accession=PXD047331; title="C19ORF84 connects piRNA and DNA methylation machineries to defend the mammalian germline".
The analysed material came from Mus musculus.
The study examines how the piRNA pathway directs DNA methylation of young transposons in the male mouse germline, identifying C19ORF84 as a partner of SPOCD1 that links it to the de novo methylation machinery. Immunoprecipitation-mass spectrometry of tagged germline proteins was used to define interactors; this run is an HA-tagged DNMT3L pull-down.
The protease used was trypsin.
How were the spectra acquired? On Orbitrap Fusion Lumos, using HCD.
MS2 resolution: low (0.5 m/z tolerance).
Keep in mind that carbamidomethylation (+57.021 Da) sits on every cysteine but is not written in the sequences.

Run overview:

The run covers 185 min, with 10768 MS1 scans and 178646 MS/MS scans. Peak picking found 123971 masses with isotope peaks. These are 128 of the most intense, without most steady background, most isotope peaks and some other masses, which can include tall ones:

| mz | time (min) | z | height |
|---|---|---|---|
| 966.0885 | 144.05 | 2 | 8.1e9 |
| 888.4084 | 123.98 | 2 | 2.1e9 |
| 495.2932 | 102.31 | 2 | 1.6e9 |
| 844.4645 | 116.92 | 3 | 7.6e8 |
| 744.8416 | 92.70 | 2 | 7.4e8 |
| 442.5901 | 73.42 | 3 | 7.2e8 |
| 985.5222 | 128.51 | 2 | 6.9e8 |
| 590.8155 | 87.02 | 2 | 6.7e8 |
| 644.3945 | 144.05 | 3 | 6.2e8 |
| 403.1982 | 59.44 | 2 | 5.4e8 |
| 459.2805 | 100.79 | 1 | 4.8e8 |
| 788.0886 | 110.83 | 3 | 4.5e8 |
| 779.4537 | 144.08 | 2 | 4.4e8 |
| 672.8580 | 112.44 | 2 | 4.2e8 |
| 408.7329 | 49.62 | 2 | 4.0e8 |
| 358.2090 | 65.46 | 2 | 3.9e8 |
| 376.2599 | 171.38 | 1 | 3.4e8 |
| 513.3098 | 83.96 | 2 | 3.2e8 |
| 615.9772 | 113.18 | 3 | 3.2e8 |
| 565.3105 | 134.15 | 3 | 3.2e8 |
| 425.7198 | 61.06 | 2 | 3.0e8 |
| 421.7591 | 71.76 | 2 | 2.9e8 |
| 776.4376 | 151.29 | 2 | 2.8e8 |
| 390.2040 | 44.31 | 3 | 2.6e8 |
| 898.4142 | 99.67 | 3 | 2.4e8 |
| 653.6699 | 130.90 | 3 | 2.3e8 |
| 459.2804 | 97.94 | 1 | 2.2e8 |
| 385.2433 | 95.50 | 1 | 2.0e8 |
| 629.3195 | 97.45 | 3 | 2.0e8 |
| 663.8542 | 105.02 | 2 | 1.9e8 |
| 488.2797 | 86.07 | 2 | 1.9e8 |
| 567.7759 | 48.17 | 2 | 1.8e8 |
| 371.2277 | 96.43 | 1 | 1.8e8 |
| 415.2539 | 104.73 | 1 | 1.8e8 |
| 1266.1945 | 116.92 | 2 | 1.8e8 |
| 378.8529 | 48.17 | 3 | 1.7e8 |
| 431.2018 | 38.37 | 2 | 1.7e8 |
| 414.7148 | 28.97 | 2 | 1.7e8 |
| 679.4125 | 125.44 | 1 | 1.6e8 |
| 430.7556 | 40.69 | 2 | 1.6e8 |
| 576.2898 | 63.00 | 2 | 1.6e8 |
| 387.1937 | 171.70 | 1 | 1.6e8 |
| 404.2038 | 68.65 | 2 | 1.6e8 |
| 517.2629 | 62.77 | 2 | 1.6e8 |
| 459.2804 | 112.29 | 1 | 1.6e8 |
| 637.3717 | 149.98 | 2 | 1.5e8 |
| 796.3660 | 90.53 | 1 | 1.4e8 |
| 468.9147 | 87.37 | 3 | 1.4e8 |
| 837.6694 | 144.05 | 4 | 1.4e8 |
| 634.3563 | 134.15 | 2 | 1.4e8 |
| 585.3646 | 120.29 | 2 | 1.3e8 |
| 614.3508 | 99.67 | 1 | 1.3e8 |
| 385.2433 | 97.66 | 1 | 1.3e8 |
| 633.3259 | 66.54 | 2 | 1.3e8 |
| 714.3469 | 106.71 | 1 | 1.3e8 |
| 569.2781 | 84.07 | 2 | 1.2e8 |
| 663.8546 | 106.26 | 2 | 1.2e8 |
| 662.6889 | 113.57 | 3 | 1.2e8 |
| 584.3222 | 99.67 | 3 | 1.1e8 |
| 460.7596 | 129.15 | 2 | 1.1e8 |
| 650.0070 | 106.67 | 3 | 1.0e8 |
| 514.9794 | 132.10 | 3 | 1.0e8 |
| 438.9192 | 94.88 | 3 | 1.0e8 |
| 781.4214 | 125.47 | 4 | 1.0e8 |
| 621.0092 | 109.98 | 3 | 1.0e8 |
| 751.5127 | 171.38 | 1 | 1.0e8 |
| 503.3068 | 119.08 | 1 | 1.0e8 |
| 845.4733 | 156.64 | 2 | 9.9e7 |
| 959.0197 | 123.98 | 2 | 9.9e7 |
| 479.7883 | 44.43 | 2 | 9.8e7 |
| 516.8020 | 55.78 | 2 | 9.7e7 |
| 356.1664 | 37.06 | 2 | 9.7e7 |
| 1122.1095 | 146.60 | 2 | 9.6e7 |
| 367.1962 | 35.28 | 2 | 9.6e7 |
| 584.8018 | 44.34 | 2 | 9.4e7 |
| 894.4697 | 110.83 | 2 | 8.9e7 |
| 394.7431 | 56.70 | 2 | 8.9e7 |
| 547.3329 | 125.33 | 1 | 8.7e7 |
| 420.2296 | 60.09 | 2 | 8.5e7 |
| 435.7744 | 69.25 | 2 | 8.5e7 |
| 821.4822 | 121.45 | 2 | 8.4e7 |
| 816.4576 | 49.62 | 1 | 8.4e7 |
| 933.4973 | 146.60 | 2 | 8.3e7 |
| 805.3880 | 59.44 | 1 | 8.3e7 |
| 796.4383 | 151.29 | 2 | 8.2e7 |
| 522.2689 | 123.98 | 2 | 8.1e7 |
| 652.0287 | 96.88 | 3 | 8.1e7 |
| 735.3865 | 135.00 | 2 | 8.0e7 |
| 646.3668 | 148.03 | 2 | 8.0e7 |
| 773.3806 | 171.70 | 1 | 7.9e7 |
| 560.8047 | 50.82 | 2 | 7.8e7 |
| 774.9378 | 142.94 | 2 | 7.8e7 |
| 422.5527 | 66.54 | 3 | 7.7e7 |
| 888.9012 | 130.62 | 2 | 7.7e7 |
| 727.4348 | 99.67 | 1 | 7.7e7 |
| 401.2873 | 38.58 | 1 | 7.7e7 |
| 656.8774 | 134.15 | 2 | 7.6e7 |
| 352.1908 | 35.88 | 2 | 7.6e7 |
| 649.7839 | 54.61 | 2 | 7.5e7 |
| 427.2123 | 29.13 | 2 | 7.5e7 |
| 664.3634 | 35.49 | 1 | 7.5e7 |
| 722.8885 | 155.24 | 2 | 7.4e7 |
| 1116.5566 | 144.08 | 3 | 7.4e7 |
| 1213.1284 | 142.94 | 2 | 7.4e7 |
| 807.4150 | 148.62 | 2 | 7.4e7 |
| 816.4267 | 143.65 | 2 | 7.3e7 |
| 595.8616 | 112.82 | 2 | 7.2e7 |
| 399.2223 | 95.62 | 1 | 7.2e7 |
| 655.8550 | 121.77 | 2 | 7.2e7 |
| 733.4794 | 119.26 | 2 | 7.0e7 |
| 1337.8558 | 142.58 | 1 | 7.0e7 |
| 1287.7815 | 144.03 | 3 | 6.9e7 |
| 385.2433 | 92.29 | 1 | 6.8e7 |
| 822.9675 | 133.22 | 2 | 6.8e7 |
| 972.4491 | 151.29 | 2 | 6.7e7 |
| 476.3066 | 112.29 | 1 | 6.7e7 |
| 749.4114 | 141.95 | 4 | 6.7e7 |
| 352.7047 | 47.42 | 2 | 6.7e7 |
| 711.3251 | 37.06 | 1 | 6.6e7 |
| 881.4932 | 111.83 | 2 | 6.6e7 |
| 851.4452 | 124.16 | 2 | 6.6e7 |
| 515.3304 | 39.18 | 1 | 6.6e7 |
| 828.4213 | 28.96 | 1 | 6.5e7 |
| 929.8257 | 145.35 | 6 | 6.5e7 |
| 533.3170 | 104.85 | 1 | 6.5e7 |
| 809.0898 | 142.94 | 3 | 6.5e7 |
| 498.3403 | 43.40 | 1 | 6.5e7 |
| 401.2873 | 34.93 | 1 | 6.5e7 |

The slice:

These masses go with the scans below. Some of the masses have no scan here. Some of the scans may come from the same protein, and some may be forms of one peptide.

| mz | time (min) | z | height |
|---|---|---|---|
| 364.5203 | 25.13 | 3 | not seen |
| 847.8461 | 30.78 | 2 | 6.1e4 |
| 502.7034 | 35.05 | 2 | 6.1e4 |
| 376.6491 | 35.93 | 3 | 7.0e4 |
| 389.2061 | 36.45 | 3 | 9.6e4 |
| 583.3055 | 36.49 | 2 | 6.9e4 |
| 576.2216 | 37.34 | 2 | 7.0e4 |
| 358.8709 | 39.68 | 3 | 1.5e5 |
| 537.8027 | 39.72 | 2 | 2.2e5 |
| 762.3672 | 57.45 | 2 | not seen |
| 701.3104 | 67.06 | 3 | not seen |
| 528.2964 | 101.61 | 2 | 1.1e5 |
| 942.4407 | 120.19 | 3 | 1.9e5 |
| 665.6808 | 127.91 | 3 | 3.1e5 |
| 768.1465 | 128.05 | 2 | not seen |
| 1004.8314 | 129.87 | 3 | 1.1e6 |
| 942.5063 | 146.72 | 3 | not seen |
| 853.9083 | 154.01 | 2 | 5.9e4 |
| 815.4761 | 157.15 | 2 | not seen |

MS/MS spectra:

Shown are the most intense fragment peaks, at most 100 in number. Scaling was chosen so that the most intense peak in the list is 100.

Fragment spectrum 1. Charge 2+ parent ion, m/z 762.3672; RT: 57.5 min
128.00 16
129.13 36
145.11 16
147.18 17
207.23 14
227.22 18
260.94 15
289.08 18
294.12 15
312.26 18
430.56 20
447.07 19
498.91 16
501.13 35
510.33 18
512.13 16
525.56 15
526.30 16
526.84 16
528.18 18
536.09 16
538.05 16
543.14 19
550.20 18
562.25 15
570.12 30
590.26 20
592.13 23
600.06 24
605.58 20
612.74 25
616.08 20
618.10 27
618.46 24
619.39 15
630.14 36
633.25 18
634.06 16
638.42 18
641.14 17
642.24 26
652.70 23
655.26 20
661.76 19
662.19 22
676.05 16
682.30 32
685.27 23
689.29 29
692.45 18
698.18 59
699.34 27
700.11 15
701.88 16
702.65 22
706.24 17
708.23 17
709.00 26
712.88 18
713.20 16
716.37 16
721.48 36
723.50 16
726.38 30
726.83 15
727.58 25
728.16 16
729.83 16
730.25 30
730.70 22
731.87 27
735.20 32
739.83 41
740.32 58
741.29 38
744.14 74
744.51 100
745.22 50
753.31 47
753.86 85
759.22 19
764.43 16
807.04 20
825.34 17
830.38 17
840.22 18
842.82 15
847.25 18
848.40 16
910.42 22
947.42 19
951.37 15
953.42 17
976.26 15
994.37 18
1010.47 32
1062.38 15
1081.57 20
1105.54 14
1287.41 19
Annotation: none
Best hit: no confident match

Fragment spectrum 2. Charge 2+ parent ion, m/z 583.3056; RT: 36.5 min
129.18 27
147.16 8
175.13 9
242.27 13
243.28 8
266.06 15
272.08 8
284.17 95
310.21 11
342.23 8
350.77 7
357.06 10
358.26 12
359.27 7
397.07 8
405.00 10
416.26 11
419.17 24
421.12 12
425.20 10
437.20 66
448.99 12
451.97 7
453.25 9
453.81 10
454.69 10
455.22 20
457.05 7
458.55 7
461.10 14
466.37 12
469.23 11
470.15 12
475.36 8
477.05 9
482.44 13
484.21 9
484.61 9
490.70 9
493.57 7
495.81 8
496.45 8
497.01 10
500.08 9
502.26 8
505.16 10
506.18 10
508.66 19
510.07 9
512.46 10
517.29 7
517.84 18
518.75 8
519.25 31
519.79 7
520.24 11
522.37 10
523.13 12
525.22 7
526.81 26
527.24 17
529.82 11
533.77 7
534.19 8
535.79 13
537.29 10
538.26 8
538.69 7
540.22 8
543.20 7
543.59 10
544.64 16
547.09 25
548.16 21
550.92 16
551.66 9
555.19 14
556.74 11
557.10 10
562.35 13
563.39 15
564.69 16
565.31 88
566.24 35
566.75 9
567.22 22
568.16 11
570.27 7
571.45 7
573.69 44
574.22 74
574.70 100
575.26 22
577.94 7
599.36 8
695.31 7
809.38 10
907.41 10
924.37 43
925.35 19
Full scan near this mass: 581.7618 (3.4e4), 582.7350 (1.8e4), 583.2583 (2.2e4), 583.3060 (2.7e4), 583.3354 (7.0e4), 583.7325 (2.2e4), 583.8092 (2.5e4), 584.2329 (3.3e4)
Annotation: y1 147.16; y2 310.21; y3 470.15; y4 2+ 284.17; y5 695.31; y6 809.38; y7 924.37; b2 242.27; b3 357.06; b5 599.36; y1-H2O 129.18; b4-H2O or y3-NH3 453.25; parent-H2O 2+ 574.70; y7 iso1 925.35
Best hit: LKDNKPCYK (very high, 99%)
From: Pescadillo homolog (Pes1, Q9EQ61)

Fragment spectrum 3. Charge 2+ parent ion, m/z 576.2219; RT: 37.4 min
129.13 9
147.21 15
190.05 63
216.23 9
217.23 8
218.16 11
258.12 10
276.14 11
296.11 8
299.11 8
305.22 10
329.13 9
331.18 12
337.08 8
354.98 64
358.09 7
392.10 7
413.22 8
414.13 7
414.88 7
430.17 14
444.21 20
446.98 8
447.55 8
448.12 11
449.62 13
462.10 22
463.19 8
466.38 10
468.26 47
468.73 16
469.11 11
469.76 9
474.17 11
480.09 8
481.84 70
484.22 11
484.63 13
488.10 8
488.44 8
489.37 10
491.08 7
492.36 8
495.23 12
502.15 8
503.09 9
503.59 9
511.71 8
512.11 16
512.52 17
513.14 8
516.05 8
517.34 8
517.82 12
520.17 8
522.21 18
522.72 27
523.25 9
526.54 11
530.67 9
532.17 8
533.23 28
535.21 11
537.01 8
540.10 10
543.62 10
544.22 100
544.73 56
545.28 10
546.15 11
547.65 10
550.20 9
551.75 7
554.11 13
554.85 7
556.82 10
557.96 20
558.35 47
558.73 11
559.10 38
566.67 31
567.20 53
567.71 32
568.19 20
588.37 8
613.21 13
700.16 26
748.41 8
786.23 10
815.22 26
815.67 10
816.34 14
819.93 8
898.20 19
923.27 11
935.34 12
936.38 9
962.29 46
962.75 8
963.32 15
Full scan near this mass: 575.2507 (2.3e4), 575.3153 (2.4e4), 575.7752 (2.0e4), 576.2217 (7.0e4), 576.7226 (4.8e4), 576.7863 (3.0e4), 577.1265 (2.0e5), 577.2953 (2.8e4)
Annotation: y1 147.21; y2 276.14; y3 413.22; y4 484.22; y5 613.21; y6 700.16; y7 815.22; y8 962.29; y8 2+ 481.84; b1 190.05; b2 337.08; parent-H2O 2+ 567.20
Best hit: (ac)-M(ox)M(ox)DSEAHEK (very high, 99%)
From: Mitochondrial nicotinamide adenine dinucleotide transporter SLC25A51 (Slc25a51, Q5HZI9)

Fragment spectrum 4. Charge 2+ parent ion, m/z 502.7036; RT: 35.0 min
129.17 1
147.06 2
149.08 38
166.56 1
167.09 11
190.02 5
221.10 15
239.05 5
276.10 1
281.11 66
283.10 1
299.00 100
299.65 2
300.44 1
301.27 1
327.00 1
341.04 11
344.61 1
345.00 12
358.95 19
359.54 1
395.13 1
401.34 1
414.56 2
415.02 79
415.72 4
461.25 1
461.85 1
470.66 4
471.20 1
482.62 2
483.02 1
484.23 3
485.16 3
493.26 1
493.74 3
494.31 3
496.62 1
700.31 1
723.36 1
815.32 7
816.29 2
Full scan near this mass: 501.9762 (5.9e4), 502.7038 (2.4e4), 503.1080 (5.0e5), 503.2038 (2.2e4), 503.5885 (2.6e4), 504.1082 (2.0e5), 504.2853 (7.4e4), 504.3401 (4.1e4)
Relative to scan 3, the neutral mass is about 147.04 Da lighter. Shared peaks include that scan's b1, y4 and y7.
Annotation: y4 484.23; y7 815.32; b1 190.02; parent-H2O 2+ 493.74; y7 iso1 816.29
Best hit: (ac)-M(ox)DSEAHEK (very high, 99%)
From: Mitochondrial nicotinamide adenine dinucleotide transporter SLC25A51 (Slc25a51, Q5HZI9)

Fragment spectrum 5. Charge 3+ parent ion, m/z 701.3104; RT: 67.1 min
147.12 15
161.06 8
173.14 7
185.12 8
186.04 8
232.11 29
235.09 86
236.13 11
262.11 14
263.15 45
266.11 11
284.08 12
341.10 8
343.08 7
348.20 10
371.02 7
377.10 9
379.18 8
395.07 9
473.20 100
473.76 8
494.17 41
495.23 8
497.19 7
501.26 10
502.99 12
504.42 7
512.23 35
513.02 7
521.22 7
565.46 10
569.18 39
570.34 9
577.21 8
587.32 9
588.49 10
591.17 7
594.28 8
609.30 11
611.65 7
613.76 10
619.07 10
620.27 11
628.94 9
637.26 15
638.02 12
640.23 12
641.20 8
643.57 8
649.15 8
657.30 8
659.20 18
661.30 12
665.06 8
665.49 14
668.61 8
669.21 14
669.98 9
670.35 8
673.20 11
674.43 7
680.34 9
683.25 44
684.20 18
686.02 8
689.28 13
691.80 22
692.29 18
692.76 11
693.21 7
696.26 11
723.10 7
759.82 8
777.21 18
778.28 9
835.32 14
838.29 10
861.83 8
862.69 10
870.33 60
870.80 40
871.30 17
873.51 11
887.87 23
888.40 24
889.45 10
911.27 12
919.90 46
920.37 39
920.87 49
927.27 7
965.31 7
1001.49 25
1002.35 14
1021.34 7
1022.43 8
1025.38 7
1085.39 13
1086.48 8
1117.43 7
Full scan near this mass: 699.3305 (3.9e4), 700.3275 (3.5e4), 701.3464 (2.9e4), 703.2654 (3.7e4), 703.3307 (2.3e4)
Annotation: y1 147.12; y2 262.11; y9 1085.39; y10 2+ 611.65; y11 2+ 640.23; y13 2+ 777.21; y15 2+ 870.33; y16 2+ 919.90; y17 2+ 1001.49; b2 263.15; b16 2+ 920.87; a2 235.09; y9 iso1 1086.48
Best hit: VYVADNCGHYAQVQM(ox)SDK as its M+1 isotope (very high, 99%)
From: rRNA methyltransferase 3, mitochondrial (Mrm3, Q5ND52)

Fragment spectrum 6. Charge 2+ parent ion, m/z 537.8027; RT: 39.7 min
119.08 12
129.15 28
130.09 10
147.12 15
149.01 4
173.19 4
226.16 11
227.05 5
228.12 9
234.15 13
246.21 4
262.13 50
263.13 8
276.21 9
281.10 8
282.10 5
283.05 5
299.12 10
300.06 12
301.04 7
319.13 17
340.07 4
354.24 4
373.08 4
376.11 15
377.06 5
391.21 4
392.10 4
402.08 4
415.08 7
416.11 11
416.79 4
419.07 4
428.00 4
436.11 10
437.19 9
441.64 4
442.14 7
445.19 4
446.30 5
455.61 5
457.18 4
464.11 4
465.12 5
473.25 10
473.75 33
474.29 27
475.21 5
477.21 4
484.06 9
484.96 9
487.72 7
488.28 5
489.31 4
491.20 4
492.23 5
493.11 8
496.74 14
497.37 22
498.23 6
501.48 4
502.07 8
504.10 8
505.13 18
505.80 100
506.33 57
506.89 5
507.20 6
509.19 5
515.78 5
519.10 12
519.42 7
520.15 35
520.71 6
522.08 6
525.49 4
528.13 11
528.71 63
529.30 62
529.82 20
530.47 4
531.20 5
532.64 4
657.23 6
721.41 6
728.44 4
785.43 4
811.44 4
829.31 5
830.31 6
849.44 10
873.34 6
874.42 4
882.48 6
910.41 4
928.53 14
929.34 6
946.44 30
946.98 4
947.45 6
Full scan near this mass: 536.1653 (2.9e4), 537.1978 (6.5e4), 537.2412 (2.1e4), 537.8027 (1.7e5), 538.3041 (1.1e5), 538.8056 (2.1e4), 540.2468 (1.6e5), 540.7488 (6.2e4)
Annotation: y1 147.12; y2 246.21; y7 721.41; y8 849.44; y9 946.44; y9 2+ 473.75; b2 226.16; b3 354.24; b7 728.44; b8 829.31; b9 928.53; y1-H2O 129.15; y2-H2O 228.12; b4-NH3 436.11; b8-H2O 811.44; b9-H2O 910.41; parent-H2O 2+ 528.71; b9 iso1 929.34
Best hit: KPQVM(ox)AGTVK (very high, 99%)
From: Pescadillo homolog (Pes1, Q9EQ61)

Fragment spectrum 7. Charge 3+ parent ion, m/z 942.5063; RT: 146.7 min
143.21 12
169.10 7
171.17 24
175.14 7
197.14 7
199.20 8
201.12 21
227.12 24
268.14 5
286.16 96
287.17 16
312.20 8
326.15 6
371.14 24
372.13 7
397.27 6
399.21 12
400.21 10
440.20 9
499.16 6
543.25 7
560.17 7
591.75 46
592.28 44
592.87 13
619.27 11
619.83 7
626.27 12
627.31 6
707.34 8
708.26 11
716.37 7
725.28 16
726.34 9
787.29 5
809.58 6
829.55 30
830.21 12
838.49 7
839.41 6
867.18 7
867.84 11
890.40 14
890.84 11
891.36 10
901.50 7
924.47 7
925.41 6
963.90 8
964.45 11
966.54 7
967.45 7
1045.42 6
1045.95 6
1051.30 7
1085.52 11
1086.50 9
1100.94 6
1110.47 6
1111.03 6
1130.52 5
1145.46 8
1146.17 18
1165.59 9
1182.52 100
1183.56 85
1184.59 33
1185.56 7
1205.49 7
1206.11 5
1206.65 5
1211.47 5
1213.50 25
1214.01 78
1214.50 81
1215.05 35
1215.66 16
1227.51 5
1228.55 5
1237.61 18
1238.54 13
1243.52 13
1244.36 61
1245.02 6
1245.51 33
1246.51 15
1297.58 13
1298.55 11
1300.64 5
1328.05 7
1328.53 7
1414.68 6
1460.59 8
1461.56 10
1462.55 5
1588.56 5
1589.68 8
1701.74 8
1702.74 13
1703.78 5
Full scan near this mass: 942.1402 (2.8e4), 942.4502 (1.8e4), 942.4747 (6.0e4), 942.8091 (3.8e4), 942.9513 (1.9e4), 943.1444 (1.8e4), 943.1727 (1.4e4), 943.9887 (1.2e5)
Annotation: y7 2+ 397.27; y11 1237.61; y11 2+ 619.27; y16 2+ 890.40; y17 2+ 964.45; y22 2+ 1243.52; y22 3+ 829.55; b2 227.12; b21 2+ 1182.52; y5-NH3 592.28; a2 199.20; a3 312.20; y11 iso1 1238.54
Best hit: LLLPVAEYFPGM(ox)QLPPHLSPFVSEK (high, 90%)
From: Pescadillo homolog (Pes1, Q9EQ61)

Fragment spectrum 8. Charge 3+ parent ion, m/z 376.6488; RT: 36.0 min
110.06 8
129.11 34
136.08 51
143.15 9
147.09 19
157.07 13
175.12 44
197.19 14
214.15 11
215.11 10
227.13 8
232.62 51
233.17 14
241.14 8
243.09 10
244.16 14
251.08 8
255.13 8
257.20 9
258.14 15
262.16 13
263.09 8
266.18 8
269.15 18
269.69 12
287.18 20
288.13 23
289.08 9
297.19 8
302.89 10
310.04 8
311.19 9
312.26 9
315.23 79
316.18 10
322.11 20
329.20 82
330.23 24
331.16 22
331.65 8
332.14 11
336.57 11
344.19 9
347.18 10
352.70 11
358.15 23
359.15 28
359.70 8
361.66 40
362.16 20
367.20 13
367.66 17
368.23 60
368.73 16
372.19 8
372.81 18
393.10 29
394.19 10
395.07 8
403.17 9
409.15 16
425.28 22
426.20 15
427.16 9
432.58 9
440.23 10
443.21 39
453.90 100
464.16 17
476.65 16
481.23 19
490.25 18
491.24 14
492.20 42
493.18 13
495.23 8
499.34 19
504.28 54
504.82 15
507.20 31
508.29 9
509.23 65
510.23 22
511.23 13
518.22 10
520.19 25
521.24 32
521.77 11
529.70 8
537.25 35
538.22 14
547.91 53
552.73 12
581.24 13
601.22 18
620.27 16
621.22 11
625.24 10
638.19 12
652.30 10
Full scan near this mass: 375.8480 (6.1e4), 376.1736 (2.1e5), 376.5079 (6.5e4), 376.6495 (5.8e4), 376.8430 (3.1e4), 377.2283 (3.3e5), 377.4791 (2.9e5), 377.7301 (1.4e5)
Annotation: none
Best hit: unassigned

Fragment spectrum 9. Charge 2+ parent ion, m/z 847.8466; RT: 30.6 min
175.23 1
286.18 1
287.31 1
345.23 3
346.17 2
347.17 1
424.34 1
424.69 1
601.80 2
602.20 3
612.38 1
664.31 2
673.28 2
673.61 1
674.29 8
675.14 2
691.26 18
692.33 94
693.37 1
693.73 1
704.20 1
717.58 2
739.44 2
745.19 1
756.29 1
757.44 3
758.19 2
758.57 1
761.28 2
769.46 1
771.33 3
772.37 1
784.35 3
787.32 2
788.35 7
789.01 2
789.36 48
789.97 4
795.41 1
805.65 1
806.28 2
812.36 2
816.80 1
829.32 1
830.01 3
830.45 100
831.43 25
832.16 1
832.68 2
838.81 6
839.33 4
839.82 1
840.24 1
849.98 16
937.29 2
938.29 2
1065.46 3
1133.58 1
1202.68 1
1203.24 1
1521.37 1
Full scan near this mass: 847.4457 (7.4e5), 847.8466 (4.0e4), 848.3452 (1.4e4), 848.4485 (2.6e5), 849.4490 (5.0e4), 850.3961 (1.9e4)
Annotation: y9 937.29; y10 1065.46; b8 758.19; a7 602.20; parent-H2O 2+ 838.81; y9 iso1 938.29
Best hit: SSSSGSHQDSATSEGDR (high, 90%)
From: CDKN2A-interacting protein (Cdkn2aip, Q8BI72)

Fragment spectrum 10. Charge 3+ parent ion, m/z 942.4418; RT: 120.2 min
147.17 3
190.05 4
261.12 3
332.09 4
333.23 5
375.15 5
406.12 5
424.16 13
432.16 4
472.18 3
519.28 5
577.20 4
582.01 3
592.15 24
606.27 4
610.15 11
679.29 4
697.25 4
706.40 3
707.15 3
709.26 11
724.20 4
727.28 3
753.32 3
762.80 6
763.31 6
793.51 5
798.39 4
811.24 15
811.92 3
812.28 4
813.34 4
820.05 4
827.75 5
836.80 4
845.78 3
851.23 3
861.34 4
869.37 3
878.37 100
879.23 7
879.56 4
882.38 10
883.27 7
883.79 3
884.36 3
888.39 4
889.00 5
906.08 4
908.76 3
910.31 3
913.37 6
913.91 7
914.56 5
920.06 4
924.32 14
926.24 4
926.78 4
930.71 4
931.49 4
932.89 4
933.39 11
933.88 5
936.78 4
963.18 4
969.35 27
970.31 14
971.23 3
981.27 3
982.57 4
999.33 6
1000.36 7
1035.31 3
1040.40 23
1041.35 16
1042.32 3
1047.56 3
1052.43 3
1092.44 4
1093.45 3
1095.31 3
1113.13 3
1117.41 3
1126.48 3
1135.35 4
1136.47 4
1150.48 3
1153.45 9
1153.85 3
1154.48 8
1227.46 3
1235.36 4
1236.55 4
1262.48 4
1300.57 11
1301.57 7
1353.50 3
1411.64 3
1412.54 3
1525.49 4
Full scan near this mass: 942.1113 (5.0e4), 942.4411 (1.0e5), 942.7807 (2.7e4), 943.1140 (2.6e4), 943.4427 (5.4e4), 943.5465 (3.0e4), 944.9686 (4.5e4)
Annotation: y3 375.15; y5 577.20; y6 724.20; y7 811.24; y8 882.38; y9 969.35; y10 1040.40; y11 1153.45; y12 1300.57; y17 2+ 913.91; b4 472.18; b7 697.25; b8 798.39; b10 999.33; b14 1412.54; b15 1525.49; b16 2+ 836.80; y8 iso1 883.27; y9 iso1 970.31; y10 iso1 1041.35; y12 iso1 1301.57
Best hit: WSPTGPATSNPN(deam)SNIM(ox)LASASFDSTVR (low, 45%) or WSPTGPATSN(deam)PNSNIM(ox)LASASFDSTVR (very low, 20%) or WSPTGPATSNPNSN(deam)IM(ox)LASASFDSTVR (very low, 20%)
The peaks do not settle the modification site.
From: F-box-like/WD repeat-containing protein TBL1X (Tbl1x, Q9QXE7)

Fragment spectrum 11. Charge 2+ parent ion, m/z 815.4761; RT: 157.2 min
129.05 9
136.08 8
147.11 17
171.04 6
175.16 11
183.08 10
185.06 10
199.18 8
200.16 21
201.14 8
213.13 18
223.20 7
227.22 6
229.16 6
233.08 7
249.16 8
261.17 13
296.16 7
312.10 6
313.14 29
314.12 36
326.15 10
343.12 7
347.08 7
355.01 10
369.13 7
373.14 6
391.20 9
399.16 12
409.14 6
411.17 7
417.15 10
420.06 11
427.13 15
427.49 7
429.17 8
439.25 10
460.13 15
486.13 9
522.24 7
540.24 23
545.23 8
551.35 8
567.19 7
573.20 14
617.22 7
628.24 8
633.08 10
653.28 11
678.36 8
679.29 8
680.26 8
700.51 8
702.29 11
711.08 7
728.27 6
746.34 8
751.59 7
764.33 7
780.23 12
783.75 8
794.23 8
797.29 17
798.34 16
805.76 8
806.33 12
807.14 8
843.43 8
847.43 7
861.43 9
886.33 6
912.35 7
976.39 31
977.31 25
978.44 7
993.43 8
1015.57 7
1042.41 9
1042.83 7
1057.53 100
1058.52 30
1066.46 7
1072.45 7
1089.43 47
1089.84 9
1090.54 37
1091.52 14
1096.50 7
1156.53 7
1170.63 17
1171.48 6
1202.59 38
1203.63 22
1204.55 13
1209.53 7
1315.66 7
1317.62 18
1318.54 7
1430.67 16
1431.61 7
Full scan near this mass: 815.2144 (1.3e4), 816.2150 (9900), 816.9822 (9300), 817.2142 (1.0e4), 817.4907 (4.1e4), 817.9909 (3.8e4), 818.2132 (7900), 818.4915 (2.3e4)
Annotation: y1 147.11; y3 373.14; y7 847.43; y9 1057.53; y10 1170.63; y11 1317.62; y12 1430.67; y13 2+ 780.23; b2 200.16; b3 313.14; b4 460.13; b5 573.20; y1-H2O 129.05; b2-NH3 183.08; b3-NH3 296.16; b6-NH3 653.28; b9-NH3 993.43; a5 545.23; parent-H2O 2+ 806.33; y9 iso1 1058.52; y10 iso1 1171.48; y11 iso1 1318.54; y12 iso1 1431.61
Best hit: AQLFIPLNLSCLLK (very high, 99%)
From: GATOR1 complex protein DEPDC5 (Depdc5, P61460)

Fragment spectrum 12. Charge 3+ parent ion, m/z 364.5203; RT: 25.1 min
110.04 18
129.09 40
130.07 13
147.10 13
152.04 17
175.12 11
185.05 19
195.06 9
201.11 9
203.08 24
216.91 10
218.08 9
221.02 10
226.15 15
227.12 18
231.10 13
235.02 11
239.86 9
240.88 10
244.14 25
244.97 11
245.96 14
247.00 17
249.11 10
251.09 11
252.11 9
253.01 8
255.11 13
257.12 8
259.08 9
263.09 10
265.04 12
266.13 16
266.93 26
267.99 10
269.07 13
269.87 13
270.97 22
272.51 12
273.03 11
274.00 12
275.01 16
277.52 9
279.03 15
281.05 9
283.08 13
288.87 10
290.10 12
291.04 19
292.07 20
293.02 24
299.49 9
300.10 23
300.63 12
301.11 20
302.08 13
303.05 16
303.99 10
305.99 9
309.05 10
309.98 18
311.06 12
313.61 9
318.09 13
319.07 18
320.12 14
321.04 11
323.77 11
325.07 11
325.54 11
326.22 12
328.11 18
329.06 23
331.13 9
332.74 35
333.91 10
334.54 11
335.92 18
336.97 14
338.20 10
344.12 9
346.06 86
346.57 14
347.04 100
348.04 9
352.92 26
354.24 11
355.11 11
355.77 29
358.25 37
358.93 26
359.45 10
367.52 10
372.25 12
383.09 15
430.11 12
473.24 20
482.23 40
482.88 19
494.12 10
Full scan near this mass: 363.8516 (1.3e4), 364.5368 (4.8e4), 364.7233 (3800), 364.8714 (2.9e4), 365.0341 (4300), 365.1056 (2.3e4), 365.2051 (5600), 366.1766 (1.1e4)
Annotation: none
Best hit: no confident match

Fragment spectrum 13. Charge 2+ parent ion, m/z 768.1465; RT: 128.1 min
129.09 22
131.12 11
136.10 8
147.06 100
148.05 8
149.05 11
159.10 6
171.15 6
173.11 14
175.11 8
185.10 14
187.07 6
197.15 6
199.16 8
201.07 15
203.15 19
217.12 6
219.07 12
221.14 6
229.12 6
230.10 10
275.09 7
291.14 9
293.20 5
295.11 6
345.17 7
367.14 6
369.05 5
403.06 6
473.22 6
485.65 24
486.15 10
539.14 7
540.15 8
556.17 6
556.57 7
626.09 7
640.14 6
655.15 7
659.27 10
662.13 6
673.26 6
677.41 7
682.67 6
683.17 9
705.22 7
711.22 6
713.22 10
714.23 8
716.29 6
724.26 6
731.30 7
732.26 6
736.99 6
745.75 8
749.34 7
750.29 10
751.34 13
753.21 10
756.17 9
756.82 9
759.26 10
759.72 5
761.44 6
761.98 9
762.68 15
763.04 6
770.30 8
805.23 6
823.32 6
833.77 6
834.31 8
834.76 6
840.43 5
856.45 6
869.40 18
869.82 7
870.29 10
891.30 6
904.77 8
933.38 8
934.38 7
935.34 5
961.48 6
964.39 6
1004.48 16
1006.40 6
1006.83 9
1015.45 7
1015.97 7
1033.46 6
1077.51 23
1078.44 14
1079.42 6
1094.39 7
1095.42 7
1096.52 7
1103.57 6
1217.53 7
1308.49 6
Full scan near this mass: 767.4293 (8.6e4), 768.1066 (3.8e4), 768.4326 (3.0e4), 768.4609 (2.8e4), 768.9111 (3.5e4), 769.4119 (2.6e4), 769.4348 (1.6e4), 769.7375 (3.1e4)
Annotation: none
Best hit: not identified

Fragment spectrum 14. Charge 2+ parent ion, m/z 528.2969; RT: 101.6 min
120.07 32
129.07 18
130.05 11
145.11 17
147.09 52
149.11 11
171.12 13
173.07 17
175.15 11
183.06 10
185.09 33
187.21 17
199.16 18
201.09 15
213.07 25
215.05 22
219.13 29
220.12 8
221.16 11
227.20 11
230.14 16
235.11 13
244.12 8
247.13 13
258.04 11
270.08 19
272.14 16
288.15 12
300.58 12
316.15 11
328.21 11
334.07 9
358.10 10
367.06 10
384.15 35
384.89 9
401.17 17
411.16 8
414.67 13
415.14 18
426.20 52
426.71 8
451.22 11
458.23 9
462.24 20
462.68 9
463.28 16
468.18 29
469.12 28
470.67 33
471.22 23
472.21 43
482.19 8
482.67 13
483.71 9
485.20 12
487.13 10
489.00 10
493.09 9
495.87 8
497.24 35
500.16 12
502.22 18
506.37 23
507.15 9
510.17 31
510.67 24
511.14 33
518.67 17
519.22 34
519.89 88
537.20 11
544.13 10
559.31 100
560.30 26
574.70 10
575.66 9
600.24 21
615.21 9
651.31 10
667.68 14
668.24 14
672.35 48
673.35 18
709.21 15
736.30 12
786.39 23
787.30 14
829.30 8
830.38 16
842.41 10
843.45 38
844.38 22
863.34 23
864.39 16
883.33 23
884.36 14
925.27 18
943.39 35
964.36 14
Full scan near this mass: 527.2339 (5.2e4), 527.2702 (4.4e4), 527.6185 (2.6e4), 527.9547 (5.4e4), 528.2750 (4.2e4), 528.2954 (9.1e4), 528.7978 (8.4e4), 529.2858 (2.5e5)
Annotation: y1 175.15; y2 288.15; y3 401.17; y4 502.22; y5 559.31; y6 672.35; y7 786.39; y8 843.45; y9 2+ 470.67; b2 213.07; b3 270.08; b4 384.15; b5 497.24; b4-NH3 367.06; b6-NH3 537.20; a2 185.09; parent-H2O 2+ 519.22; y5 iso1 560.30; y6 iso1 673.35; y7 iso1 787.30; y8 iso1 844.38
Best hit: DPGNLGTILR (very high, 99%)
From: rRNA methyltransferase 3, mitochondrial (Mrm3, Q5ND52)

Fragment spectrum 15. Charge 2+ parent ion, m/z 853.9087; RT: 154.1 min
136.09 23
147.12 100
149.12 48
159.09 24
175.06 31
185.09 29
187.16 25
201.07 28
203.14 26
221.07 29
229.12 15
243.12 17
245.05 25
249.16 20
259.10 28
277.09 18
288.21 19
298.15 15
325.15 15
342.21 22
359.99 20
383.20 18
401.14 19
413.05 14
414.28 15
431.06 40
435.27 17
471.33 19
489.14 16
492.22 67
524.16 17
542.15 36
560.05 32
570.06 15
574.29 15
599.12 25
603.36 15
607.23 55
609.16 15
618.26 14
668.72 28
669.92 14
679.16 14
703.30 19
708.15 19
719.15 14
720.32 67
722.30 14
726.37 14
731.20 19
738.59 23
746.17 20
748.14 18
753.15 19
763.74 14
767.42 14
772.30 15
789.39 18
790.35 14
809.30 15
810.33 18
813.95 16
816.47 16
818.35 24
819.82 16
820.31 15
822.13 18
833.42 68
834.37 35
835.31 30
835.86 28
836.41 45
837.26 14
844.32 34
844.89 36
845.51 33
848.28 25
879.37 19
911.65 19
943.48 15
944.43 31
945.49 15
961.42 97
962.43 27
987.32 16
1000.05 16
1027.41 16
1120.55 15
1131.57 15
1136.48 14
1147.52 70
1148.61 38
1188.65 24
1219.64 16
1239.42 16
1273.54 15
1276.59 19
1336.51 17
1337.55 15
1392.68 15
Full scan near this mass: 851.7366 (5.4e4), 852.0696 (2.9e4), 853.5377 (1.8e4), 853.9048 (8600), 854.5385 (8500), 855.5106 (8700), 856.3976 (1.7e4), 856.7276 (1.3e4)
Annotation: y1 175.06; y2 288.21; y3 435.27; y4 492.22; y5 607.23; y6 720.32; y7 833.42; y8 961.42; y9 1147.52; y9 2+ 574.29; y10 1276.59; y13 2+ 818.35; b4 431.06; b5 560.05; b6 746.17; b8 987.32; y6-NH3 703.30; y8-H2O 943.48; y8-NH3 944.43; b4-H2O 413.05; b5-H2O 542.15; parent-H2O 2+ 844.89; y7 iso1 834.37; y8-NH3 iso1 945.49; y8 iso1 962.43; y9 iso1 1148.61
Best hit: ADEDEWQLLDGFIR (very high, 99%)
From: GATOR1 complex protein DEPDC5 (Depdc5, P61460)

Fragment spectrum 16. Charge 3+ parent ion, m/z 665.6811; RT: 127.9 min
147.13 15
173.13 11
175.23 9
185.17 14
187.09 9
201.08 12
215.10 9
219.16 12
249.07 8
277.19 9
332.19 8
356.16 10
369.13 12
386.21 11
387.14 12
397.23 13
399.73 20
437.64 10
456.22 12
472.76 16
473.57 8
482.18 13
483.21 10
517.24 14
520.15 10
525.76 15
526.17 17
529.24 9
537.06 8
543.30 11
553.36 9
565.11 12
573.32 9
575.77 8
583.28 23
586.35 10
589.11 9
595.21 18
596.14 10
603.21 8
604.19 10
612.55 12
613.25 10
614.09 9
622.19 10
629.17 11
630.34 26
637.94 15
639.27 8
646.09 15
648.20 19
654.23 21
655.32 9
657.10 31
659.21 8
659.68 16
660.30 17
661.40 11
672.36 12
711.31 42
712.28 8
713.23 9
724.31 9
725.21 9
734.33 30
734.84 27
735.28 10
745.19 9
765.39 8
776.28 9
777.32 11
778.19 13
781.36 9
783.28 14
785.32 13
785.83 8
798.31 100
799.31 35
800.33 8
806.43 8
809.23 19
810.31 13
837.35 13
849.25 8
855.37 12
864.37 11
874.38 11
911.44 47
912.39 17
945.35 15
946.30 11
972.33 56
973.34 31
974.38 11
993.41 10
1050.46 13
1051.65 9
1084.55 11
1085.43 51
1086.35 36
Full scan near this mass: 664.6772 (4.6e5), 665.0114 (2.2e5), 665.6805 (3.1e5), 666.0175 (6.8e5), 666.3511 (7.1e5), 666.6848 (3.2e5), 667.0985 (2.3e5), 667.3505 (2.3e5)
Annotation: y1 175.23; y3 369.13; y4 482.18; y5 595.21; y7 783.28; y10 1050.46; y14 2+ 711.31; b3 332.19; b9 874.38; b10 945.35; b19 2+ 911.44; b2 or y3 2+ 185.17; b10 iso1 946.30; y10 iso1 1051.65
Best hit: SPFADGGLEAPGLSTLLGHR (very high, 99%)
From: Guanine nucleotide exchange factor subunit RIC1 (Ric1, Q69ZJ7)

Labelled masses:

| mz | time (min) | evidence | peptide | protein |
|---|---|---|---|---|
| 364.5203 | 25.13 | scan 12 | unassigned | - |
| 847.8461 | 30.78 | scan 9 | SSSSGSHQDSATSEGDR | Cdkn2aip |
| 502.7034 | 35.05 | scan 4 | (ac)-M(ox)DSEAHEK | Slc25a51 |
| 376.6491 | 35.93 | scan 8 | unassigned | - |
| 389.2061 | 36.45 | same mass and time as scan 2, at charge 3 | LKDNKPCYK | Pes1 |
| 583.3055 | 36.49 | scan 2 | LKDNKPCYK | Pes1 |
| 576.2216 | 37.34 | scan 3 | (ac)-M(ox)M(ox)DSEAHEK | Slc25a51 |
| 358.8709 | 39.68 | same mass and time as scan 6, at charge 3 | KPQVM(ox)AGTVK | Pes1 |
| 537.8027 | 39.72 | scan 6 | KPQVM(ox)AGTVK | Pes1 |
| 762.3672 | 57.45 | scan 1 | unassigned | - |
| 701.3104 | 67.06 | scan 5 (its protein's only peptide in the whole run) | VYVADNCGHYAQVQM(ox)SDK as its M+1 isotope | Mrm3 (rests on one peptide) |
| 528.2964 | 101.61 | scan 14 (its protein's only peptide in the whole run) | DPGNLGTILR | Mrm3 (rests on one peptide) |
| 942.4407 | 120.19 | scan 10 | WSPTGPATSNPN(deam)SNIM(ox)LASASFDSTVR (site uncertain) | Tbl1x |
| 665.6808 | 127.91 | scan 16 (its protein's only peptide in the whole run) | SPFADGGLEAPGLSTLLGHR | Ric1 (rests on one peptide) |
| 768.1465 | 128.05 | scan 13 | unassigned | - |
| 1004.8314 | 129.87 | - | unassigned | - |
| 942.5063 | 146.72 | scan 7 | LLLPVAEYFPGM(ox)QLPPHLSPFVSEK | Pes1 |
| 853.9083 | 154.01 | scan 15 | ADEDEWQLLDGFIR | Depdc5 |
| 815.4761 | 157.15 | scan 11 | AQLFIPLNLSCLLK | Depdc5 |

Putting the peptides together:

- Scans 2, 6 and 7: 3 peptides of Pescadillo homolog (Pes1, Q9EQ61). These scans cover residues 107-115, 405-429 and 504-513 of its 584 residues.
- Scans 3 and 4: 2 peptides of Mitochondrial nicotinamide adenine dinucleotide transporter SLC25A51 (Slc25a51, Q5HZI9). These scans cover residues 1-9 of its 298 residues.
- Scans 5 and 14: 2 peptides of rRNA methyltransferase 3, mitochondrial (Mrm3, Q5ND52). These scans cover residues 219-228 and 284-301 of its 418 residues.
- Scans 11 and 15: 2 peptides of GATOR1 complex protein DEPDC5 (Depdc5, P61460). These scans cover residues 965-978 and 1425-1438 of its 1591 residues.